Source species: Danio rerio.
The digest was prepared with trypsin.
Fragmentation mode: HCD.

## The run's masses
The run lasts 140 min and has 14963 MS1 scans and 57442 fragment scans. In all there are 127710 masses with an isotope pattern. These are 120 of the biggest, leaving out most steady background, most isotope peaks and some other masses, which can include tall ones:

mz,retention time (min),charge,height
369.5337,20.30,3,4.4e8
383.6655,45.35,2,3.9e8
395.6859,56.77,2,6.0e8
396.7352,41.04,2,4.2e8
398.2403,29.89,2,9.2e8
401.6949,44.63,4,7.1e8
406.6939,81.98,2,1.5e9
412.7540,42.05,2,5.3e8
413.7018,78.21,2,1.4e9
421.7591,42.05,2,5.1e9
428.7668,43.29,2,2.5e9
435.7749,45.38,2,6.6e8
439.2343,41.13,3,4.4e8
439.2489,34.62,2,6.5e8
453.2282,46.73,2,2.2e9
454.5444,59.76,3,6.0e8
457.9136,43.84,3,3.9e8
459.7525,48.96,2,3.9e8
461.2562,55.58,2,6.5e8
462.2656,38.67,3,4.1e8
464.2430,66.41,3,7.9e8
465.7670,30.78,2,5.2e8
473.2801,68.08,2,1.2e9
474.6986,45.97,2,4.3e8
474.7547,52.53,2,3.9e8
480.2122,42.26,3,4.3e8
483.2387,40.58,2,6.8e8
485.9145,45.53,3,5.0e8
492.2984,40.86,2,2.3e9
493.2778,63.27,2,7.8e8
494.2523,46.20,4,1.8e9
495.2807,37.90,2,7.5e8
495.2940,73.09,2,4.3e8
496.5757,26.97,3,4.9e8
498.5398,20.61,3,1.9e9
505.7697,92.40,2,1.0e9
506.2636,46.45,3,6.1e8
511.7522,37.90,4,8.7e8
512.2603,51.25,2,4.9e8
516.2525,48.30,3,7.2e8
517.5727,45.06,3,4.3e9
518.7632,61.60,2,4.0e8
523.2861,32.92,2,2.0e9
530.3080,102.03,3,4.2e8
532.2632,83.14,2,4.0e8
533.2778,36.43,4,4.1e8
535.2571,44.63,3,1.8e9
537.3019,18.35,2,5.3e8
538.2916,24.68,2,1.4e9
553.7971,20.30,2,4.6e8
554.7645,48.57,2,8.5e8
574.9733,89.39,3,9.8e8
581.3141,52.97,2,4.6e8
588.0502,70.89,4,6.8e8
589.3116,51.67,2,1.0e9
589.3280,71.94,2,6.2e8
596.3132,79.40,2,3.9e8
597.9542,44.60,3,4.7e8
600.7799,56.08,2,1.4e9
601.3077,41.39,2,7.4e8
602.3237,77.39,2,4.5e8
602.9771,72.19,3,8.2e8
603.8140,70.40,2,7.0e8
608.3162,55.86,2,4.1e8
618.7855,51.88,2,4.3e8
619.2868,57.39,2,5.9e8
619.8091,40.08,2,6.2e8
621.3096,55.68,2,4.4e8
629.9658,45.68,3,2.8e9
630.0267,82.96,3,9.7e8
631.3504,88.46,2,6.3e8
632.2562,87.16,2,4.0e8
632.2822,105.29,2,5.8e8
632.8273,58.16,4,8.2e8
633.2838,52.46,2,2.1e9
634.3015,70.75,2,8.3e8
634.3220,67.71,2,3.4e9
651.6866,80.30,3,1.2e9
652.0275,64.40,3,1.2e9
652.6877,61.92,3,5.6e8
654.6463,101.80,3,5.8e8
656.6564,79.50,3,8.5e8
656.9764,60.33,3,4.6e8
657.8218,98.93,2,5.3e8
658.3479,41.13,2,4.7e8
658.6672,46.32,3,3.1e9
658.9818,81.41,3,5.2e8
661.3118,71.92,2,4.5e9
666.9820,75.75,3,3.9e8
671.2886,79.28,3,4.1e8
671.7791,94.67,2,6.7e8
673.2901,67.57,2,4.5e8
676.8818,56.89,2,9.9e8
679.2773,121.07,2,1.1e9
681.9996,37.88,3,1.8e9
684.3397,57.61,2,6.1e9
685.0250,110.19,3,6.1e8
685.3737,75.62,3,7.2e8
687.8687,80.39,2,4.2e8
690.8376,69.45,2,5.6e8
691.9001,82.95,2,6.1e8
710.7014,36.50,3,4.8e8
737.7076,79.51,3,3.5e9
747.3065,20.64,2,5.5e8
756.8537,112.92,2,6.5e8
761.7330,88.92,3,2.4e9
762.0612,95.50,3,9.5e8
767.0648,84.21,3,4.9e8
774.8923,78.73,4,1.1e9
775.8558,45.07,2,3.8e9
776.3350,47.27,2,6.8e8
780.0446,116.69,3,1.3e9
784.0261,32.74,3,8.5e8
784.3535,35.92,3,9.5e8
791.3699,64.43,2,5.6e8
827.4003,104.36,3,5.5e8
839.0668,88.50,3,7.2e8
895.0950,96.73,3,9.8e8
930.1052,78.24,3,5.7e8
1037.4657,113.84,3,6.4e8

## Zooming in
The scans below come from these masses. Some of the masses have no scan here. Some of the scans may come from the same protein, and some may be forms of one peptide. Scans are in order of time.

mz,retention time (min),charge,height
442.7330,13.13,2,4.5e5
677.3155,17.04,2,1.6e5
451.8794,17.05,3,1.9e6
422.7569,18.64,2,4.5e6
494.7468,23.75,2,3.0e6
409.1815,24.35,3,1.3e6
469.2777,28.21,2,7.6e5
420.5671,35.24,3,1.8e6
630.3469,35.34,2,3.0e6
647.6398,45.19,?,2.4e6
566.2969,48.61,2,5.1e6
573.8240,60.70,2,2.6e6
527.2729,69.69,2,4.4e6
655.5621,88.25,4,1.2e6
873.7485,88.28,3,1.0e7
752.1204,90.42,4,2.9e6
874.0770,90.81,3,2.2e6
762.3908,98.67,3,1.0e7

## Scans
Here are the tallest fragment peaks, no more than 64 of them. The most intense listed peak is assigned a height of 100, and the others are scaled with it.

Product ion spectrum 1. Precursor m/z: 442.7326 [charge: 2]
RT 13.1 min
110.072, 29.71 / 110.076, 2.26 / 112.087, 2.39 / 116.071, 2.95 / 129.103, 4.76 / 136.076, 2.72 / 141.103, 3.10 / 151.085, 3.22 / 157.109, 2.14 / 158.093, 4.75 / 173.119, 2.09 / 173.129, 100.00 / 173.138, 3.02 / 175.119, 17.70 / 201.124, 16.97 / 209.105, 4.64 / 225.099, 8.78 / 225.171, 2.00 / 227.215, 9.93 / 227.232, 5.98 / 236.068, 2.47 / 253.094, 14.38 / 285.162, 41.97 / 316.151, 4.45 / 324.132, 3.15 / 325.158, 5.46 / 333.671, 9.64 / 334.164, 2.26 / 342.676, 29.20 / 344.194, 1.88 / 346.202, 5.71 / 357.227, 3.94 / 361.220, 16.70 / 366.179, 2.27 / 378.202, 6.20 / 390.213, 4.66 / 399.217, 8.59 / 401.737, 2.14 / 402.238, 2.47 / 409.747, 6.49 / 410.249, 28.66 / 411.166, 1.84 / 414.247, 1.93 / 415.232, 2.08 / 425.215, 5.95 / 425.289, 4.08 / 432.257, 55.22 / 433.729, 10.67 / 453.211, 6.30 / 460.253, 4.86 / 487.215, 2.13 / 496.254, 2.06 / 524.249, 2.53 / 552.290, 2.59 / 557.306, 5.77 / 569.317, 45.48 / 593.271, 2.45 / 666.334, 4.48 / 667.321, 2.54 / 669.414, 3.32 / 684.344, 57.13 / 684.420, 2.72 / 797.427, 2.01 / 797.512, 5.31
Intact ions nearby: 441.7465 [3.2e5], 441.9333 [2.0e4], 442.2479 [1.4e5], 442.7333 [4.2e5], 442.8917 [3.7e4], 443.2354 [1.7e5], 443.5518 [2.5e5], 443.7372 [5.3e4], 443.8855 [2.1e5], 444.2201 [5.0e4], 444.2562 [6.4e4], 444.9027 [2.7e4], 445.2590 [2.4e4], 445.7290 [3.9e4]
Labelled peaks: 175.119 -> y1 +R; 361.220 -> y3 +SV; 432.257 -> y4 +A; 569.317 -> y5 +H; 285.162 -> y5^2+; 684.344 -> y6 +D; 342.676 -> y6^2+; 797.427 -> y7 +L; 399.217 -> y7^2+; 201.124 -> b2 +SL; 316.151 -> b3 +D; 453.211 -> b4 +H; 524.249 -> b5 +A; 157.109 -> y1-H2O; 158.093 -> y1-NH3; 344.194 -> y3-NH3; 414.247 -> y4-H2O; 415.232 -> y4-NH3; 552.290 -> y5-NH3; 666.334 -> y6-H2O; 667.321 -> y6-NH3; 333.671 -> y6-H2O^2+; 334.164 -> y6-NH3^2+; 390.213 -> y7-H2O^2+; 593.271 -> b6-H2O; 173.129 -> a2; 425.215 -> a4; 496.254 -> a5; 433.729 -> precursor-H2O^2+; 209.105 -> internal HA; 225.099 -> internal DH-CO; 253.094 -> internal DH; 324.132 -> internal DHA; 366.179 -> internal LDH; 411.166 -> internal DHAS; 110.072 -> imm H; 112.087 -> imm R-NH3
Possible peptides: {"SLDHASVR": "99%"}

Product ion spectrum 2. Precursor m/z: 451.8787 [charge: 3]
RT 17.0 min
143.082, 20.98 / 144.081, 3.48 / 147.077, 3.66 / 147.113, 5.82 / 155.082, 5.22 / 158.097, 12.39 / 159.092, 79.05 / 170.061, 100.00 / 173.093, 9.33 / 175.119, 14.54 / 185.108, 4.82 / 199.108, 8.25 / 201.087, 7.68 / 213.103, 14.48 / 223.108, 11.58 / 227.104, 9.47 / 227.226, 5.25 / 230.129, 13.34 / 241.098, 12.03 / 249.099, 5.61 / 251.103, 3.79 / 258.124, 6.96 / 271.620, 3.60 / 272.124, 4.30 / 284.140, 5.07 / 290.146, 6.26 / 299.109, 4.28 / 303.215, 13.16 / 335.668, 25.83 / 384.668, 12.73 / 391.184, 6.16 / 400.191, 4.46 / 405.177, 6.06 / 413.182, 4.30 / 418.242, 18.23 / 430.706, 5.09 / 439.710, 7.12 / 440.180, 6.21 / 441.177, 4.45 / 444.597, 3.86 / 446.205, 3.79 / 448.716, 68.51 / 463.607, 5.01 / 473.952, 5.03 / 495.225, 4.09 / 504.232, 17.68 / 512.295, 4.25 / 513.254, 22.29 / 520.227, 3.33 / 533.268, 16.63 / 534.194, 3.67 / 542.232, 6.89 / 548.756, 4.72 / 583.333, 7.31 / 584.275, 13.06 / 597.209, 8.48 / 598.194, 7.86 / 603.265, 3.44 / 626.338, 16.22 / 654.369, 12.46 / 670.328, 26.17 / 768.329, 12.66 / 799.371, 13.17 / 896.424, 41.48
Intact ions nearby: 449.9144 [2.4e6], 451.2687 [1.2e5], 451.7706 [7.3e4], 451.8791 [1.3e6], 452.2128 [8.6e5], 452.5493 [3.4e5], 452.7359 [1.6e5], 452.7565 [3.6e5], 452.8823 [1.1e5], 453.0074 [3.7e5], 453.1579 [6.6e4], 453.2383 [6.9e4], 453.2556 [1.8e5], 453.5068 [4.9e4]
Labelled peaks: 147.113 -> y1 +K; 303.215 -> y2 +R; 418.242 -> y3 +D; 533.268 -> y4 +D; 670.328 -> y5 +H; 335.668 -> y5^2+; 799.371 -> y6 +E; 400.191 -> y6^2+; 896.424 -> y7 +P; 448.716 -> y7^2+; 548.756 -> y9^2+ +AE; 584.275 -> y10^2+ +A; 258.124 -> b2 +WA; 391.184 -> y6-H2O^2+; 439.710 -> y7-H2O^2+; 504.232 -> y8-H2O^2+; 230.129 -> a2; 446.205 -> precursor-NH3^3+; 143.082 -> internal AA; 173.093 -> internal AE-CO; 199.108 -> internal EP-CO; 201.087 -> internal AE; 227.104 -> internal EP; 272.124 -> internal AAE; 159.092 -> imm W
Possible peptides: {"WAAEPEHDDRK": "99%"}

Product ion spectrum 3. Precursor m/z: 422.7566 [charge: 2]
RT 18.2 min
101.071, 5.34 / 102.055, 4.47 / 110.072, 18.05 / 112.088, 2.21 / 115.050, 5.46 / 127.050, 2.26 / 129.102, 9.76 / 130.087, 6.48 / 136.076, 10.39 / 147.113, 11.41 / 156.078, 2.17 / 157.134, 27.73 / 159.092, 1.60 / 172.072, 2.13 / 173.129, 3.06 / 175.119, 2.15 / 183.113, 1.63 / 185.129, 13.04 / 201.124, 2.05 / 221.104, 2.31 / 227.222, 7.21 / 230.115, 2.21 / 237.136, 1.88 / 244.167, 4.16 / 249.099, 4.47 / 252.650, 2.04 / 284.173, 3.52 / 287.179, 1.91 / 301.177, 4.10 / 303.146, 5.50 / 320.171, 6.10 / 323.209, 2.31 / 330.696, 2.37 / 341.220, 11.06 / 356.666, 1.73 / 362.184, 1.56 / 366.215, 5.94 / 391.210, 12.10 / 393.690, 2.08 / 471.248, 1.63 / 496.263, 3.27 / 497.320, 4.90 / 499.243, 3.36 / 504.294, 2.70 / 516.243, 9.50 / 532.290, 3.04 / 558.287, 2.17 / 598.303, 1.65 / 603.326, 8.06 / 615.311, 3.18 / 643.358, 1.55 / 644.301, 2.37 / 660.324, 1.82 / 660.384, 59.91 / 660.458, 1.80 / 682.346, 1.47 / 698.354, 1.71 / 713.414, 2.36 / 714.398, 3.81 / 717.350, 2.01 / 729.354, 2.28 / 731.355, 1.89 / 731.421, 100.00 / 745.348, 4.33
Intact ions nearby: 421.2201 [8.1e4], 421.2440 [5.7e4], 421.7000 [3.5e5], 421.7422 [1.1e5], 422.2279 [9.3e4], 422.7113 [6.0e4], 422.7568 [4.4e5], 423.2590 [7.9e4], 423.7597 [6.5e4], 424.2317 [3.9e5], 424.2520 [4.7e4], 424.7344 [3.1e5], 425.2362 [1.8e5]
Labelled peaks: 147.113 -> y1 +K; 244.167 -> y2 +P; 341.220 -> y3 +P; 497.320 -> y4 +R; 660.384 -> y5 +Y; 330.696 -> y5^2+; 731.421 -> y6 +A; 366.215 -> y6^2+; 185.129 -> b2 +IA; 504.294 -> b4 +YR; 252.650 -> b4^2+; 301.177 -> b5^2+ +P; 129.102 -> y1-H2O; 130.087 -> y1-NH3; 323.209 -> y3-H2O; 643.358 -> y5-NH3; 714.398 -> y6-NH3; 157.134 -> a2; 320.171 -> internal YR; 391.210 -> internal AYR; 112.088 -> imm R-NH3; 136.076 -> imm Y
Possible peptides: {"IAYRPPK": "99%"}

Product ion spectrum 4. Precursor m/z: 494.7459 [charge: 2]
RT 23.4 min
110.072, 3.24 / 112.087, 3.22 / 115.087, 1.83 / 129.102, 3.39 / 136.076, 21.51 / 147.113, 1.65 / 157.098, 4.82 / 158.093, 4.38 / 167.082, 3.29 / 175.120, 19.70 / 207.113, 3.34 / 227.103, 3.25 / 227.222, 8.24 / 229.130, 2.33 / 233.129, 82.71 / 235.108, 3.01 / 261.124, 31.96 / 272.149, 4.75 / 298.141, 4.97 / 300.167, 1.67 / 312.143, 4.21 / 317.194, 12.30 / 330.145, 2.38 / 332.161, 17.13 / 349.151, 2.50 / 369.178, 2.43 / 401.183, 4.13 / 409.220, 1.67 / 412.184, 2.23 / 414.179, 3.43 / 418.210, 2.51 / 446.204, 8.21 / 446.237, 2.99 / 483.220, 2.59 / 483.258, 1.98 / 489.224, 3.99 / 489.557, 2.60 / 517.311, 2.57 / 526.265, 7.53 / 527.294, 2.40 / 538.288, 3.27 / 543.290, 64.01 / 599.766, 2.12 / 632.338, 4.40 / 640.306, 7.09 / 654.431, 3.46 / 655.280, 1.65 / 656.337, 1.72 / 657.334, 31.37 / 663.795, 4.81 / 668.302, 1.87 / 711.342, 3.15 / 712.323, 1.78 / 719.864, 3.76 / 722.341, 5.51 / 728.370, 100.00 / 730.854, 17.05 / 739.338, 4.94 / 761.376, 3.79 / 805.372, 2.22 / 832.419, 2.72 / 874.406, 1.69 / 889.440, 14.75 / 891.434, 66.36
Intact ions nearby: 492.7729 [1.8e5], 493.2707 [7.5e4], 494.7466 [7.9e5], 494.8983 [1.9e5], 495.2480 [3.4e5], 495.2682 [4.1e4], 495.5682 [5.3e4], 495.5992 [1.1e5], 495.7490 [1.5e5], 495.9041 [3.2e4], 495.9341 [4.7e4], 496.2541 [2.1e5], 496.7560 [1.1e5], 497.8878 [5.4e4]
Labelled peaks: 175.120 -> y1 +R; 317.194 -> y3 +AA; 446.237 -> y4 +E; 543.290 -> y5 +P; 272.149 -> y5^2+; 657.334 -> y6 +N; 728.370 -> y7 +A; 891.434 -> y8 +Y; 261.124 -> b2 +PY; 332.161 -> b3 +A; 446.204 -> b4 +N; 158.093 -> y1-NH3; 229.130 -> y2-NH3; 300.167 -> y3-NH3; 526.265 -> y5-NH3; 640.306 -> y6-NH3; 711.342 -> y7-NH3; 874.406 -> y8-NH3; 655.280 -> b6-NH3; 233.129 -> a2; 418.210 -> a4; 207.113 -> internal YA-CO; 227.103 -> internal PE; 235.108 -> internal YA; 298.141 -> internal PEA; 349.151 -> internal YAN; 369.178 -> internal PEAA; 412.184 -> internal ANPE; 112.087 -> imm R-NH3; 136.076 -> imm Y
Possible peptides: {"PYANPEAAR": "99%"}

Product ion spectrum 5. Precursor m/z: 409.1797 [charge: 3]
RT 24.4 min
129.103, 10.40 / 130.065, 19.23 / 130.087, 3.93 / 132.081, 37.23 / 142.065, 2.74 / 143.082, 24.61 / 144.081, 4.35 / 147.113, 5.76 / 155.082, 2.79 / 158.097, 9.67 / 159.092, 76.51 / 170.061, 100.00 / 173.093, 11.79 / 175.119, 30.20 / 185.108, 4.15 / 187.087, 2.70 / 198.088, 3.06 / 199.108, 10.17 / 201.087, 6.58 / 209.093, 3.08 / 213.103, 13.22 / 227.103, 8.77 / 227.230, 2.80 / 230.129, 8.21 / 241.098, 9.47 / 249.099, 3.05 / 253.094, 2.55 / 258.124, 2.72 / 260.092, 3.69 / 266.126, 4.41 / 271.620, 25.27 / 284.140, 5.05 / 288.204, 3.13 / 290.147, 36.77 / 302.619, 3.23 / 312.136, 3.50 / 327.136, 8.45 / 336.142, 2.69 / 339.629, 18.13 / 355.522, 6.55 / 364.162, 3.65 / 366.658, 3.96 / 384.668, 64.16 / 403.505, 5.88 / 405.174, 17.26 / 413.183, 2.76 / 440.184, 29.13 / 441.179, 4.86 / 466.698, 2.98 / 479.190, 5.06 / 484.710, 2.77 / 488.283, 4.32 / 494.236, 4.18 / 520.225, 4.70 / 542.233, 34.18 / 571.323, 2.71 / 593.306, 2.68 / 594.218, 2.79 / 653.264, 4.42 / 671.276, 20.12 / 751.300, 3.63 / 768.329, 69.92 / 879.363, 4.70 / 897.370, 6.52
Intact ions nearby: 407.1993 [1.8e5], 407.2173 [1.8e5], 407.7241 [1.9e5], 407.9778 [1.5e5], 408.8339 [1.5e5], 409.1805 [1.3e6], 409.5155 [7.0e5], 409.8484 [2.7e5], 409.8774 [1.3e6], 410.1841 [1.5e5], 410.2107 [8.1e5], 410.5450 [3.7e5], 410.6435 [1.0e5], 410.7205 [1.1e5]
Compared with scan 2, the neutral mass is about 128.10 Da lighter. The peaks in common include that scan's b2. Shifted by that mass, divided by the ion's charge: scan 2's y2 to 175.119 (y1 here), y3 to 290.147 (y2 here), y4 to 405.174 (y3 here), y5 to 542.233 (y4 here), y5^2+ to 271.620 (y4^2+ here).
Labelled peaks: 175.119 -> y1 +R; 290.147 -> y2 +D; 405.174 -> y3 +D; 542.233 -> y4 +H; 271.620 -> y4^2+; 671.276 -> y5 +E; 336.142 -> y5^2+; 768.329 -> y6 +P; 384.668 -> y6^2+; 897.370 -> y7 +E; 484.710 -> y8^2+ +A; 520.225 -> y9^2+ +A; 258.124 -> b2 +WA; 653.264 -> y5-H2O; 327.136 -> y5-H2O^2+; 751.300 -> y6-NH3; 879.363 -> y7-H2O; 230.129 -> a2; 403.505 -> precursor-NH3^3+; 143.082 -> internal AA; 173.093 -> internal AE-CO; 199.108 -> internal EP-CO; 201.087 -> internal AE; 209.093 -> internal EP-H2O; 227.103 -> internal EP; 253.094 -> internal HD; 364.162 -> internal PEH; 479.190 -> internal PEHD; 594.218 -> internal PEHDD; 159.092 -> imm W
Possible peptides: {"WAAEPEHDDR": "99%"}

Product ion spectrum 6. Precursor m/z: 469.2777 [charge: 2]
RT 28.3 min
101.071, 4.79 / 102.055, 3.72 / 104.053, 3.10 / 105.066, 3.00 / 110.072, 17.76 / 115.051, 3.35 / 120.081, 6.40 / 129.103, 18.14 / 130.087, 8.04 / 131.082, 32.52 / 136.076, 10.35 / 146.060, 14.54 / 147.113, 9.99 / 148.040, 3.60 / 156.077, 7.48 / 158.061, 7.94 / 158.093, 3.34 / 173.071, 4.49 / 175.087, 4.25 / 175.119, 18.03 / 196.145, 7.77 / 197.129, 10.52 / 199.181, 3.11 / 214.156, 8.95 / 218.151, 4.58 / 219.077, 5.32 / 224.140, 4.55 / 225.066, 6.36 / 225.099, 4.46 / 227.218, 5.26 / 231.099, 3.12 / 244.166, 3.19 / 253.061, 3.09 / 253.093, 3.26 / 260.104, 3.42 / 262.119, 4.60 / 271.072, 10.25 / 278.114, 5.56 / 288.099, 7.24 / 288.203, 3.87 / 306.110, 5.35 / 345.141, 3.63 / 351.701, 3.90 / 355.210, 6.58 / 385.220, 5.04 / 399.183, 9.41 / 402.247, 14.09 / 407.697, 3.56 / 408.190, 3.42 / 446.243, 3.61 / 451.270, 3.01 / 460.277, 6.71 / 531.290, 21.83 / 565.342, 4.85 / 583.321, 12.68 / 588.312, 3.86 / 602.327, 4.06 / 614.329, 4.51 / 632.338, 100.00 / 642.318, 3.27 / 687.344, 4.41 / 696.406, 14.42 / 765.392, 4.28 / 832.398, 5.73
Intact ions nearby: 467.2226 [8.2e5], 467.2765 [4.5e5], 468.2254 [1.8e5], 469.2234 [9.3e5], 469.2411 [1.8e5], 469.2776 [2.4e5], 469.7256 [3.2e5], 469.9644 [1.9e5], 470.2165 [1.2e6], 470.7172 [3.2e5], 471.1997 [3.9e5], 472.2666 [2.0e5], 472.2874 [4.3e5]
Labelled peaks: 147.113 -> y1 +K; 218.151 -> y2 +A; 355.210 -> y3 +H; 583.321 -> y5 +LD; 696.406 -> y6 +L; 129.103 -> y1-H2O; 130.087 -> y1-NH3; 224.140 -> b2-H2O; 565.342 -> b5-H2O; 351.701 -> b6-H2O^2+; 101.071 -> a1; 214.156 -> a2; 460.277 -> precursor-H2O^2+; 110.072 -> imm H
Possible peptides: {"QLLLDHAK": "99%"}

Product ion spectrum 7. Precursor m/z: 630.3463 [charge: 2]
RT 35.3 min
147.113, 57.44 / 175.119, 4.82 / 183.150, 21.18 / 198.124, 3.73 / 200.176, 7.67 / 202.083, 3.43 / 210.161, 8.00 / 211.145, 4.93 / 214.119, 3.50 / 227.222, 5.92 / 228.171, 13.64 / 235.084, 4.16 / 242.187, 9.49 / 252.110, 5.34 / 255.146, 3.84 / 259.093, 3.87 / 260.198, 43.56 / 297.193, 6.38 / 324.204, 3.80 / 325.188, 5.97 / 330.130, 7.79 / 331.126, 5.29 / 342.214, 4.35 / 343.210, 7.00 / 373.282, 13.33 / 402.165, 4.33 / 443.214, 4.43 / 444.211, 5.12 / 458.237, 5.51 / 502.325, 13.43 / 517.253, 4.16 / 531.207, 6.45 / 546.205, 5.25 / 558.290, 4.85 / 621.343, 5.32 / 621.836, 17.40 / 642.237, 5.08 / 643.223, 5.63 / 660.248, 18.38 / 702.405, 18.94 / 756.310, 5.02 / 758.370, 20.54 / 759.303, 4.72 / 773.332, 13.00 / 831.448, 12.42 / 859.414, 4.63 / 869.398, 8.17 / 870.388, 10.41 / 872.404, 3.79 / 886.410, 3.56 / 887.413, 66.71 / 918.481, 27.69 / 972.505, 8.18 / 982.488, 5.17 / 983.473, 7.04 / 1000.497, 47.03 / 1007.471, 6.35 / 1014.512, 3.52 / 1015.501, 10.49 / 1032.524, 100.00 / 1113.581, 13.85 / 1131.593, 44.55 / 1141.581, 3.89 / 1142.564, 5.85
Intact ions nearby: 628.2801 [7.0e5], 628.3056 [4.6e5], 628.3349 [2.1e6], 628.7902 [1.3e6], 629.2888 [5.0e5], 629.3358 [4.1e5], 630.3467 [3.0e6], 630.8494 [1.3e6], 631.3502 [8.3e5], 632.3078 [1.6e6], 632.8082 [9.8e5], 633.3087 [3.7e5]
Labelled peaks: 147.113 -> y1 +K; 260.198 -> y2 +L; 373.282 -> y3 +I; 502.325 -> y4 +E; 702.405 -> y6 +AE; 831.448 -> y7 +E; 918.481 -> y8 +S; 1032.524 -> y9 +N; 1131.593 -> y10 +V; 228.171 -> b2 +KV; 342.214 -> b3 +N; 558.290 -> b5 +SE; 758.370 -> b7 +AE; 887.413 -> b8 +E; 444.211 -> b8^2+; 1000.497 -> b9 +I; 1113.581 -> b10 +L; 242.187 -> y2-H2O; 1014.512 -> y9-H2O; 1015.501 -> y9-NH3; 210.161 -> b2-H2O; 211.145 -> b2-NH3; 324.204 -> b3-H2O; 325.188 -> b3-NH3; 869.398 -> b8-H2O; 870.388 -> b8-NH3; 982.488 -> b9-H2O; 983.473 -> b9-NH3; 200.176 -> a2; 859.414 -> a8; 972.505 -> a9; 621.343 -> precursor-H2O^2+; 621.836 -> precursor-NH3^2+; 202.083 -> internal NS; 214.119 -> internal VN; 259.093 -> internal EE; 330.130 -> internal EAE; 331.126 -> internal NSE; 402.165 -> internal NSEA; 443.214 -> internal AEEI
Possible peptides: {"KVNSEAEEILK": "99%"}

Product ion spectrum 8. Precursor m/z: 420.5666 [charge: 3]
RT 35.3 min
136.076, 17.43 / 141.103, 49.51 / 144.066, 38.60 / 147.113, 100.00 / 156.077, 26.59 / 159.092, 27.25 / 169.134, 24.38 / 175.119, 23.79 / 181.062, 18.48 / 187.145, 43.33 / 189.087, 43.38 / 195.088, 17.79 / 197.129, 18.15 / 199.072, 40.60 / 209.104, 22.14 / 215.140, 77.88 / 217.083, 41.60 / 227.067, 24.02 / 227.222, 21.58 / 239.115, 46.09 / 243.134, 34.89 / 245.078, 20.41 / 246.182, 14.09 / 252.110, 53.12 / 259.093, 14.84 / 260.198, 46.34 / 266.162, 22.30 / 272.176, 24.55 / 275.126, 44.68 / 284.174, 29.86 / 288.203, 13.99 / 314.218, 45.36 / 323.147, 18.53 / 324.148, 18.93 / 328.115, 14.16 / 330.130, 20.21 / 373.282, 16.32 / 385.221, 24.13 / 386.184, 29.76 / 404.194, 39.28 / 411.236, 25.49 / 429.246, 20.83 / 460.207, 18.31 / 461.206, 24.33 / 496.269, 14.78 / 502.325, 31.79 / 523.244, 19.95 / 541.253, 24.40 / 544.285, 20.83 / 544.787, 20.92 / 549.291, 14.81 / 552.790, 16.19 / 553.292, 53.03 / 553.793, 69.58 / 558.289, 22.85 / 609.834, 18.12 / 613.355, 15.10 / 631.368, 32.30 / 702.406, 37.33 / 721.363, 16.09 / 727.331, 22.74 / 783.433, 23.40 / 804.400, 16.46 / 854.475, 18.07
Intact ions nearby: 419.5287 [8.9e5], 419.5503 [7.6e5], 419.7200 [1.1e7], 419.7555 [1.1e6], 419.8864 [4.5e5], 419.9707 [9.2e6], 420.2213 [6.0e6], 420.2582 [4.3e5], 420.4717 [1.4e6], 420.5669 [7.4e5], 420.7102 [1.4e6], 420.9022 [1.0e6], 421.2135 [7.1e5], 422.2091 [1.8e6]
The same neutral mass as scan 7, in a different charge state and at about the same time. Recurring here: that scan's b5, y1, y2, y3, y4 and y6.
Labelled peaks: 147.113 -> y1 +K; 260.198 -> y2 +L; 373.282 -> y3 +I; 187.145 -> y3^2+; 502.325 -> y4 +E; 631.368 -> y5 +E; 702.406 -> y6 +A; 429.246 -> b4; 558.289 -> b5 +E; 613.355 -> y5-H2O; 411.236 -> b4-H2O; 314.218 -> a3; 330.130 -> internal EAE
Possible peptides: {"KVNSEAEEILK": "99%"}

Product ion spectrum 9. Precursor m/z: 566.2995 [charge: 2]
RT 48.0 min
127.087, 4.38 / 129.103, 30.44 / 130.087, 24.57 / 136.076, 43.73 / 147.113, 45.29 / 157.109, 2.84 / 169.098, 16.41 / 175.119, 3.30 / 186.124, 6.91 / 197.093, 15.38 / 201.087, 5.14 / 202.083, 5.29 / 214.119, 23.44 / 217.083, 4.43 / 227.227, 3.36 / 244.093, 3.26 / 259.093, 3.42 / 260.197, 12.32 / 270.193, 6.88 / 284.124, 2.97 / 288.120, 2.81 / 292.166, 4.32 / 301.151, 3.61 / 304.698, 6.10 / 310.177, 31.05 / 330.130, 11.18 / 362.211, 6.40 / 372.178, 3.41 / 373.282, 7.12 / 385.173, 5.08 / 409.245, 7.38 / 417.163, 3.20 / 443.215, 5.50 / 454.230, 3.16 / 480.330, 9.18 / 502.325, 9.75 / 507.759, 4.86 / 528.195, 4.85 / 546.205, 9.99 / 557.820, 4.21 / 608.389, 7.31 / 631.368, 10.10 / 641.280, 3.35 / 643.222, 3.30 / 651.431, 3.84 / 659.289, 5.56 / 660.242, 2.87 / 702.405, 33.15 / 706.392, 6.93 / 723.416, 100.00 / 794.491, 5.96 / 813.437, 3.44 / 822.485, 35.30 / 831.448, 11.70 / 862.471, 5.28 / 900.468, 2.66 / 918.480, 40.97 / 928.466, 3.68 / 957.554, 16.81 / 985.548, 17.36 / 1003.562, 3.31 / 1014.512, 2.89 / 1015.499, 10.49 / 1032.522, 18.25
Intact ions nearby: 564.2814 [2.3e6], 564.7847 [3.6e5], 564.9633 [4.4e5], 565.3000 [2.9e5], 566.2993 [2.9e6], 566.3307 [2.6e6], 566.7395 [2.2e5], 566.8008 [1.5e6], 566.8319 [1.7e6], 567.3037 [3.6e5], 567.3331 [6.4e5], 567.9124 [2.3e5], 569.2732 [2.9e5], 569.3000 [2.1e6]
Compared with scan 8, the neutral mass is about 128.09 Da lighter. Recurring here: scan 8's y1, y2, y3, y4, y5 and y6. Shifted by that mass: scan 8's b4 to 301.151 (b3 here).
Labelled peaks: 147.113 -> y1 +K; 260.197 -> y2 +L; 373.282 -> y3 +I; 502.325 -> y4 +E; 631.368 -> y5 +E; 702.405 -> y6 +A; 831.448 -> y7 +E; 918.480 -> y8 +S; 1032.522 -> y9 +N; 214.119 -> b2 +VN; 301.151 -> b3 +S; 129.103 -> y1-H2O; 130.087 -> y1-NH3; 813.437 -> y7-H2O; 900.468 -> y8-H2O; 1014.512 -> y9-H2O; 1015.499 -> y9-NH3; 507.759 -> y9-H2O^2+; 197.093 -> b2-NH3; 284.124 -> b3-NH3; 186.124 -> a2; 288.120 -> internal SEA; 330.130 -> internal EAE; 372.178 -> internal EEI; 417.163 -> internal SEAE; 443.215 -> internal AEEI
Possible peptides: {"VNSEAEEILK": "99%"}

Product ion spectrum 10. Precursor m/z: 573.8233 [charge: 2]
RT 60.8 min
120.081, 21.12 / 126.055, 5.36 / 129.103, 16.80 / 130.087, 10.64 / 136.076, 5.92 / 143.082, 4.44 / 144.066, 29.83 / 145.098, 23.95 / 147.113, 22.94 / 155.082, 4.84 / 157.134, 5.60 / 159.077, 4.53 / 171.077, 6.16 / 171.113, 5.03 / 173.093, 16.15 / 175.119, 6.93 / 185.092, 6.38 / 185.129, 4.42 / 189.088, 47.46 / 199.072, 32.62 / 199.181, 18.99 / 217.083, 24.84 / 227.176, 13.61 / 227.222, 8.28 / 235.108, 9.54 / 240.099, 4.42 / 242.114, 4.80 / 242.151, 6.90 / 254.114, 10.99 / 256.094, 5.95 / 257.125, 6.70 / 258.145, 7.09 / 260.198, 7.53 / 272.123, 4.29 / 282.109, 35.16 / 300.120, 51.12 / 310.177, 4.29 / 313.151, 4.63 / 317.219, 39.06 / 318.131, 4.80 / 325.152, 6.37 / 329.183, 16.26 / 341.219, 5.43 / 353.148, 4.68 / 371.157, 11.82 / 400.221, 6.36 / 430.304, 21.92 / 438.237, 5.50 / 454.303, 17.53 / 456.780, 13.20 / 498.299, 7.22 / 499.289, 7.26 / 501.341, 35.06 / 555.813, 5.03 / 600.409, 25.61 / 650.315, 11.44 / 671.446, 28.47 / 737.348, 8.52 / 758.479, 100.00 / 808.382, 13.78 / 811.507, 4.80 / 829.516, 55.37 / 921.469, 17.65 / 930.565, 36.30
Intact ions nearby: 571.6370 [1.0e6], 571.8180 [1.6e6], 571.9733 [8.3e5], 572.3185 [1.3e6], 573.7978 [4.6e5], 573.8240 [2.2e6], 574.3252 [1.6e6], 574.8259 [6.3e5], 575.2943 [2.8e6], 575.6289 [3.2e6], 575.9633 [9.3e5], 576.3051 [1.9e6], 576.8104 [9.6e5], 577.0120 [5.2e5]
Labelled peaks: 147.113 -> y1 +K; 260.198 -> y2 +L; 317.219 -> y3 +G; 430.304 -> y4 +I; 501.341 -> y5 +A; 600.409 -> y6 +V; 671.446 -> y7 +A; 758.479 -> y8 +S; 829.516 -> y9 +A; 930.565 -> y10 +T; 217.083 -> b2 +DT; 318.131 -> b3 +T; 129.103 -> y1-H2O; 130.087 -> y1-NH3; 811.507 -> y9-H2O; 456.780 -> y10-H2O^2+; 199.072 -> b2-H2O; 300.120 -> b3-H2O; 371.157 -> b4-H2O; 189.088 -> a2; 145.098 -> internal TA-CO; 155.082 -> internal TA-H2O; 157.134 -> internal AI-CO; 159.077 -> internal AS; 171.113 -> internal AV; 173.093 -> internal TA; 185.129 -> internal AI; 242.151 -> internal AVA; 258.145 -> internal SAV; 329.183 -> internal ASAV; 341.219 -> internal VAIG
Possible peptides: {"DTTASAVAIGLK": "99%"}
Apparently also in the isolation window: LLLASPDAGYK, charge 2, m/z 574.33; its peaks: 227.176 -> b2; 310.177 -> y2; 438.237 -> y4; 650.315 -> y6; 737.348 -> y7; 808.382 -> y8; 921.469 -> y9

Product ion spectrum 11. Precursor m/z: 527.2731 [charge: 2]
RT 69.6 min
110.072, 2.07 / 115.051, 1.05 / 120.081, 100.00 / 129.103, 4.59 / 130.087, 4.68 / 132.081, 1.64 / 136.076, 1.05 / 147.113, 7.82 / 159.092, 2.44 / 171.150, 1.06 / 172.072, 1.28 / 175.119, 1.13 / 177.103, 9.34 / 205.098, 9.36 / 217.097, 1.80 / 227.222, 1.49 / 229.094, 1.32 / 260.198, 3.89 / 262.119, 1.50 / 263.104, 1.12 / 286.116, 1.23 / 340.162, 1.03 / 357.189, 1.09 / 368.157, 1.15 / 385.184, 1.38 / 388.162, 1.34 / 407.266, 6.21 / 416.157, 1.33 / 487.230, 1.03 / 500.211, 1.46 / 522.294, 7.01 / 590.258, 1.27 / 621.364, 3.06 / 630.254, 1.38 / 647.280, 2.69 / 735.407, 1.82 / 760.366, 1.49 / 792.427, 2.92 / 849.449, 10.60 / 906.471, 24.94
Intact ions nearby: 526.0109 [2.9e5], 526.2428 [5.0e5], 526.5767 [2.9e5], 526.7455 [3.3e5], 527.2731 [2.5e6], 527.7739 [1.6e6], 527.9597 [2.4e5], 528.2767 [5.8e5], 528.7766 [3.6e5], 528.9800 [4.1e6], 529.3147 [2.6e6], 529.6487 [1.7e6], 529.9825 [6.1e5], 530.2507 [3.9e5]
Labelled peaks: 147.113 -> y1 +K; 260.198 -> y2 +L; 407.266 -> y3 +F; 522.294 -> y4 +D; 621.364 -> y5 +V; 735.407 -> y6 +N; 792.427 -> y7 +G; 849.449 -> y8 +G; 906.471 -> y9 +G; 205.098 -> b2 +FG; 262.119 -> b3 +G; 647.280 -> b7; 129.103 -> y1-H2O; 130.087 -> y1-NH3; 416.157 -> b5-NH3; 630.254 -> b7-NH3; 177.103 -> a2; 115.051 -> internal GG; 172.072 -> internal GN; 229.094 -> internal GGN; 263.104 -> internal DF; 286.116 -> internal GGGN; 120.081 -> imm F
Possible peptides: {"FGGGNVDFLK": "99%"}

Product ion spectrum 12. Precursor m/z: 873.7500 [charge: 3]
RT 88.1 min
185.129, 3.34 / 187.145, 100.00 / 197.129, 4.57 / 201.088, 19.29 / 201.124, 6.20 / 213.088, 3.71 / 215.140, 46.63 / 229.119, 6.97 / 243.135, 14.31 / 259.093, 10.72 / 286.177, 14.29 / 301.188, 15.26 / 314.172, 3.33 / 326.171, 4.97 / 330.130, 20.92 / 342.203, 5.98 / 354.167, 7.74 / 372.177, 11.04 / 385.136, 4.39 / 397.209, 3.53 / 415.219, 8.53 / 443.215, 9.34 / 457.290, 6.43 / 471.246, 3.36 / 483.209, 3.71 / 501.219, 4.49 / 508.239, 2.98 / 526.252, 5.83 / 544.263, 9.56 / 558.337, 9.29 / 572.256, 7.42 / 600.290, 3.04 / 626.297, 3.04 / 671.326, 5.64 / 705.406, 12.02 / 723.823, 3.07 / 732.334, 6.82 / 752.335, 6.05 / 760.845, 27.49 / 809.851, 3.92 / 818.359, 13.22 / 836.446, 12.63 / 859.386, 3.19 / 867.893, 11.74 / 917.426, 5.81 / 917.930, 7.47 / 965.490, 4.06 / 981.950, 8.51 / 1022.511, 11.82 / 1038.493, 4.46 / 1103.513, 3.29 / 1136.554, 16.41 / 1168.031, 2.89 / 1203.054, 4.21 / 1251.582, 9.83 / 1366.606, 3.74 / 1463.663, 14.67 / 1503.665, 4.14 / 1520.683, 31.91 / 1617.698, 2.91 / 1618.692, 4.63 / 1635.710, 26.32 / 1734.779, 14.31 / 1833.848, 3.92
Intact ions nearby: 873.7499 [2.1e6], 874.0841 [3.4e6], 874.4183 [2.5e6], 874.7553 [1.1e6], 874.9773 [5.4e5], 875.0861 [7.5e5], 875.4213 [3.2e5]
Labelled peaks: 301.188 -> y3 +PGK; 457.290 -> y4 +R; 558.337 -> y5 +T; 705.406 -> y6 +F; 836.446 -> y7 +M; 965.490 -> y8 +E; 1022.511 -> y9 +G; 1136.554 -> y10 +N; 1251.582 -> y11 +D; 626.297 -> y11^2+; 1366.606 -> y12 +D; 1463.663 -> y13 +P; 732.334 -> y13^2+; 1520.683 -> y14 +G; 760.845 -> y14^2+; 1635.710 -> y15 +D; 818.359 -> y15^2+; 1734.779 -> y16 +V; 867.893 -> y16^2+; 1833.848 -> y17 +V; 917.426 -> y17^2+; 981.950 -> y18^2+ +E; 1038.493 -> y19^2+ +I; 1203.054 -> y22^2+ +AEE; 215.140 -> b2 +TL; 286.177 -> b3 +A; 415.219 -> b4 +E; 544.263 -> b5 +E; 723.823 -> y13-NH3^2+; 1503.665 -> y14-NH3; 752.335 -> y14-NH3^2+; 1617.698 -> y15-H2O; 1618.692 -> y15-NH3; 809.851 -> y15-NH3^2+; 859.386 -> y16-NH3^2+; 197.129 -> b2-H2O; 397.209 -> b4-H2O; 526.252 -> b5-H2O; 187.145 -> a2; 185.129 -> internal LA; 201.088 -> internal AE; 201.124 -> internal EV-CO; 213.088 -> internal PD; 229.119 -> internal EV; 243.135 -> internal EI; 259.093 -> internal EE; 314.172 -> internal LAE; 330.130 -> internal AEE; 342.203 -> internal IEV; 354.167 -> internal EEI-H2O; 372.177 -> internal EEI; 385.136 -> internal DGPD; 443.215 -> internal LAEE; 471.246 -> internal EIEV; 501.219 -> internal EEIE; 917.930 -> y17^2+ 13C
Possible peptides: {"TLAEEIEVVDGPDDNGEMFTRPGK": "99%"}

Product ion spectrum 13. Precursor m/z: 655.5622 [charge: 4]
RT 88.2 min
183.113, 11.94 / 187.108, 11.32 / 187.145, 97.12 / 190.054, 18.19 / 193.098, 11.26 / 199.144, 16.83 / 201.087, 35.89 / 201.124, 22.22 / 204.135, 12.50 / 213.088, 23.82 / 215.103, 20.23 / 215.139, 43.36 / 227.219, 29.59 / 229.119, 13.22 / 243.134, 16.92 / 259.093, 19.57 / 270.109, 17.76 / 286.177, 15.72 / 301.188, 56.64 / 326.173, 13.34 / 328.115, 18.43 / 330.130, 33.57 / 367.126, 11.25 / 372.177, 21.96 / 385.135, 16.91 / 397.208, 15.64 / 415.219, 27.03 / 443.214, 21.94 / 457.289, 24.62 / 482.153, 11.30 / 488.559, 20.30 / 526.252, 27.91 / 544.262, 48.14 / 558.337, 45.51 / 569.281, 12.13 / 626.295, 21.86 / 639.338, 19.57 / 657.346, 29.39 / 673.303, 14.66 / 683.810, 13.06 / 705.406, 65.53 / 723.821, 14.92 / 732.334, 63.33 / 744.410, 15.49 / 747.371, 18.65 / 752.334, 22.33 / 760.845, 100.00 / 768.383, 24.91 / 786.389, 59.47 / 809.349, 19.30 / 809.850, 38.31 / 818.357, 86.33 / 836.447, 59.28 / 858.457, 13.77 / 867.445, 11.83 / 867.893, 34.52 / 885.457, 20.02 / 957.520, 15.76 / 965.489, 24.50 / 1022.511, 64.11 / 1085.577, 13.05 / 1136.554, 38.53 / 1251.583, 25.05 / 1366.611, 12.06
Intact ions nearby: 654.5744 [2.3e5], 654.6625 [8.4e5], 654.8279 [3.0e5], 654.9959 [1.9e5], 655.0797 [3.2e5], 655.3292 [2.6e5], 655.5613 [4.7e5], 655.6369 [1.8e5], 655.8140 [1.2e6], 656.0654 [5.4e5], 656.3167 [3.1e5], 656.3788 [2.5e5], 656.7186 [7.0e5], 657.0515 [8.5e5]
Same neutral mass as scan 12, in a different charge state and at about the same time. Shared peaks include that scan's y10, y11, y11^2+, y12, y13^2+, y14^2+, y15^2+ and y16^2+.
Labelled peaks: 204.135 -> y2 +GK; 301.188 -> y3 +P; 457.289 -> y4 +R; 558.337 -> y5 +T; 705.406 -> y6 +F; 836.447 -> y7 +M; 965.489 -> y8 +E; 1022.511 -> y9 +G; 1136.554 -> y10 +N; 1251.583 -> y11 +D; 626.295 -> y11^2+; 1366.611 -> y12 +D; 683.810 -> y12^2+; 732.334 -> y13^2+ +P; 488.559 -> y13^3+; 760.845 -> y14^2+ +G; 818.357 -> y15^2+ +D; 867.893 -> y16^2+ +V; 215.139 -> b2 +TL; 286.177 -> b3 +A; 415.219 -> b4 +E; 544.262 -> b5 +E; 657.346 -> b6 +I; 786.389 -> b7 +E; 885.457 -> b8 +V; 187.108 -> y2-NH3; 723.821 -> y13-NH3^2+; 752.334 -> y14-NH3^2+; 809.349 -> y15-H2O^2+; 809.850 -> y15-NH3^2+; 397.208 -> b4-H2O; 526.252 -> b5-H2O; 639.338 -> b6-H2O; 768.383 -> b7-H2O; 867.445 -> b8-H2O; 187.145 -> a2; 199.144 -> internal VV; 201.087 -> internal AE; 201.124 -> internal EV-CO; 213.088 -> internal PD; 215.103 -> internal VD; 229.119 -> internal EV; 243.134 -> internal EI; 259.093 -> internal EE; 270.109 -> internal DGP; 328.115 -> internal PDD; 330.130 -> internal AEE; 372.177 -> internal EEI; 385.135 -> internal DGPD; 443.214 -> internal LAEE
Possible peptides: {"TLAEEIEVVDGPDDNGEMFTRPGK": "99%"}

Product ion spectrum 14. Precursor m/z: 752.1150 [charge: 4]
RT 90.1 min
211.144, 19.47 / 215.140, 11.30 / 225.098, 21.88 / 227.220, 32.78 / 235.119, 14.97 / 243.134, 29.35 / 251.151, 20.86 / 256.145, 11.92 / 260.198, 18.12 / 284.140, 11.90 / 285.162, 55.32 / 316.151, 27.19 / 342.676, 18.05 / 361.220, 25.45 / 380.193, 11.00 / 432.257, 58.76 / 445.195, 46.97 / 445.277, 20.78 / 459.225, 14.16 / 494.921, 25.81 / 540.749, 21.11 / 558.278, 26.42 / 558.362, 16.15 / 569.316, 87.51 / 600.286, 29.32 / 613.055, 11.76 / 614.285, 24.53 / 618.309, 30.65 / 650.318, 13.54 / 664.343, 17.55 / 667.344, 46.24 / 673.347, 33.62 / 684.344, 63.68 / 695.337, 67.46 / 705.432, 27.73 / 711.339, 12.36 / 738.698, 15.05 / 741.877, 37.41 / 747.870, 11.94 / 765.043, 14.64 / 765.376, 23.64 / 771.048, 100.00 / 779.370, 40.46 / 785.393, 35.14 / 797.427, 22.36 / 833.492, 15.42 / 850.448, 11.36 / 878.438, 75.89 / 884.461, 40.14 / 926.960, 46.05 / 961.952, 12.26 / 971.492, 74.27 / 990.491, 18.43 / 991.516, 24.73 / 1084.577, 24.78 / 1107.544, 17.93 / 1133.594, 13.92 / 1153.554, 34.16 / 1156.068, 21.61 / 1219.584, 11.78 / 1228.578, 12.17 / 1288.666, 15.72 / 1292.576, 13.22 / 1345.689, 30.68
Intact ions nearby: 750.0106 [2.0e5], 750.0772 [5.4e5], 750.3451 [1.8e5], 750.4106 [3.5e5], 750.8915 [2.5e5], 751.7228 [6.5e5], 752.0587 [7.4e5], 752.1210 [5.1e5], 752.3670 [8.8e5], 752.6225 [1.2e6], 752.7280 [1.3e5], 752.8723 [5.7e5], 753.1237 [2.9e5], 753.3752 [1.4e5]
Relative to scan 1, this peptide measures about 2120.98 Da heavier. The peaks in common include scan 1's y3, y4, y5, y5^2+, y6, y6^2+ and y7.
Labelled peaks: 361.220 -> y3 +SVR; 432.257 -> y4 +A; 569.316 -> y5 +H; 285.162 -> y5^2+; 684.344 -> y6 +D; 342.676 -> y6^2+; 797.427 -> y7 +L; 884.461 -> y8 +S; 971.492 -> y9 +S; 1084.577 -> y10 +L; 1288.666 -> y12 +GF; 1345.689 -> y13 +G; 673.347 -> y13^2+; 741.877 -> y14^2+ +H; 494.921 -> y14^3+; 785.393 -> y15^2+ +S; 878.438 -> y16^2+ +W; 926.960 -> y17^2+ +P; 618.309 -> y17^3+; 1107.544 -> y20^2+ +PTY; 738.698 -> y20^3+; 1156.068 -> y21^2+ +P; 771.048 -> y21^3+; 316.151 -> b3 +SDL; 445.195 -> b4 +E; 558.278 -> b5 +L; 695.337 -> b6 +H; 990.491 -> b9 +PPT; 1153.554 -> b10 +Y; 664.343 -> y13-H2O^2+; 667.344 -> a6; 747.870 -> precursor-NH3^4+; 215.140 -> internal LE-CO; 225.098 -> internal SH; 235.119 -> internal HP; 243.134 -> internal LE; 251.151 -> internal LH; 256.145 -> internal PW-CO; 284.140 -> internal PW; 380.193 -> internal ELH; 459.225 -> internal PPTY
Possible peptides: {"SDLELHPPTYPWSHGGFLSSLDHASVR": "90%"}

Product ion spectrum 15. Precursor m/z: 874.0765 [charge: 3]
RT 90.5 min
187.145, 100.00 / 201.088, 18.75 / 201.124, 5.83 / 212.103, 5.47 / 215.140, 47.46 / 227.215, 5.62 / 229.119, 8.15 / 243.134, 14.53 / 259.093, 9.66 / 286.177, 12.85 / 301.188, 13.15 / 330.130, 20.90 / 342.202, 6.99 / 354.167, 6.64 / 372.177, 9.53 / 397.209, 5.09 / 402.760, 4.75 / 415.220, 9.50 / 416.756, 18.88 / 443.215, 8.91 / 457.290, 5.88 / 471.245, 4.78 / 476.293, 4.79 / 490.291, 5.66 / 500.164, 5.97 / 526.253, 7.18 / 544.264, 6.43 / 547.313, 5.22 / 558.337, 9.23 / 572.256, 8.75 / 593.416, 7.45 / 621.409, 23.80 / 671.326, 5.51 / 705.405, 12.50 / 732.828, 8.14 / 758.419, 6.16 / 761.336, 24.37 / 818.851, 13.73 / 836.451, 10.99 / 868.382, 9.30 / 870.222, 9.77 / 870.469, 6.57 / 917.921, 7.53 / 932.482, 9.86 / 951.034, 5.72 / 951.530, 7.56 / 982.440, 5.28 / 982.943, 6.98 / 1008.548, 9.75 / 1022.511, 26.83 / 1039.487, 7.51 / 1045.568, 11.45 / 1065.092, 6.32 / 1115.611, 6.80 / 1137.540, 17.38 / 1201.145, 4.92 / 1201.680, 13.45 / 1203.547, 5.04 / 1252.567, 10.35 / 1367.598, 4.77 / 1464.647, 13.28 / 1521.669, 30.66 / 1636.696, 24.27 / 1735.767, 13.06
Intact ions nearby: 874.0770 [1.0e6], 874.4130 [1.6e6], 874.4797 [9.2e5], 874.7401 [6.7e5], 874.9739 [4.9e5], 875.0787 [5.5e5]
Against scan 12, the neutral mass is about 0.98 Da heavier. The peaks in common include scan 12's b4, b5, y3, y4, y5, y6, y7 and y9. Shifted by that mass, divided by the ion's charge: that scan's y10 to 1137.540, y11 to 1252.567, y12 to 1367.598, y13 to 1464.647, y13^2+ to 732.828.
Labelled peaks: 301.188 -> y3 +PGK; 457.290 -> y4 +R; 558.337 -> y5 +T; 705.405 -> y6 +F; 836.451 -> y7 +M; 1022.511 -> y9 +GE; 1137.540 -> y10 +N[+0.9840]; 1252.567 -> y11 +D; 1367.598 -> y12 +D; 1464.647 -> y13 +P; 732.828 -> y13^2+; 1521.669 -> y14 +G; 761.336 -> y14^2+; 1636.696 -> y15 +D; 818.851 -> y15^2+; 1735.767 -> y16 +V; 868.382 -> y16^2+; 917.921 -> y17^2+ +V; 982.440 -> y18^2+ +E; 1203.547 -> y22^2+; 215.140 -> b2 +TL; 286.177 -> b3 +A; 415.220 -> b4 +E; 544.264 -> b5 +E; 397.209 -> b4-H2O; 526.253 -> b5-H2O; 187.145 -> a2; 201.088 -> internal AE; 201.124 -> internal EV-CO; 229.119 -> internal EV; 243.134 -> internal EI; 259.093 -> internal EE; 330.130 -> internal AEE; 342.202 -> internal IEV; 354.167 -> internal EEI-H2O; 372.177 -> internal EEI; 443.215 -> internal LAEE; 471.245 -> internal EIEV; 500.164 -> internal PDDN[+0.9840]G; 982.943 -> y18^2+ 13C
Possible peptides: {"TLAEEIEVVDGPDDN[+0.9840]GEMFTRPGK": "99%"}

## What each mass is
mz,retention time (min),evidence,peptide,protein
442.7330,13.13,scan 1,SLDHASVR,cyc1
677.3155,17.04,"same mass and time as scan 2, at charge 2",WAAEPEHDDRK,cyc1
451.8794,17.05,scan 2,WAAEPEHDDRK,cyc1
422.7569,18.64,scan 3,IAYRPPK,cyc1
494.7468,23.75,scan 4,PYANPEAAR,cyc1
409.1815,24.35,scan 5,WAAEPEHDDR,cyc1
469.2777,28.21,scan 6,QLLLDHAK,hadhaa
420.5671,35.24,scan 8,KVNSEAEEILK,hadhaa
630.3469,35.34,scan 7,KVNSEAEEILK,hadhaa
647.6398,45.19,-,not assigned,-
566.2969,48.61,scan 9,VNSEAEEILK,hadhaa
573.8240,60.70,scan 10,DTTASAVAIGLK,hadhaa
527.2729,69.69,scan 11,FGGGNVDFLK,hadhaa
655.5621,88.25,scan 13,TLAEEIEVVDGPDDNGEMFTRPGK,cyc1
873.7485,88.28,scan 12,TLAEEIEVVDGPDDNGEMFTRPGK,cyc1
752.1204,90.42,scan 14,SDLELHPPTYPWSHGGFLSSLDHASVR,cyc1
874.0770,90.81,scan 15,TLAEEIEVVDGPDDN[+0.9840]GEMFTRPGK,cyc1
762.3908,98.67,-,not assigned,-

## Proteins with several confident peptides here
- Scans 1, 2, 3, 4, 5, 12, 13, 14 and 15: 7 peptides of Cytochrome c1, heme protein, mitochondrial (cyc1, Q3B7R0). These scans cover residues 67-93, 129-152, 160-168, 258-268 and 301-307 of its 307 residues.
- Scans 6, 7, 8, 9, 10 and 11: 5 peptides of Trifunctional enzyme subunit alpha, mitochondrial (hadhaa, A7YT47). These scans cover residues 518-529, 609-618, 645-655 and 746-753 of its 761 residues.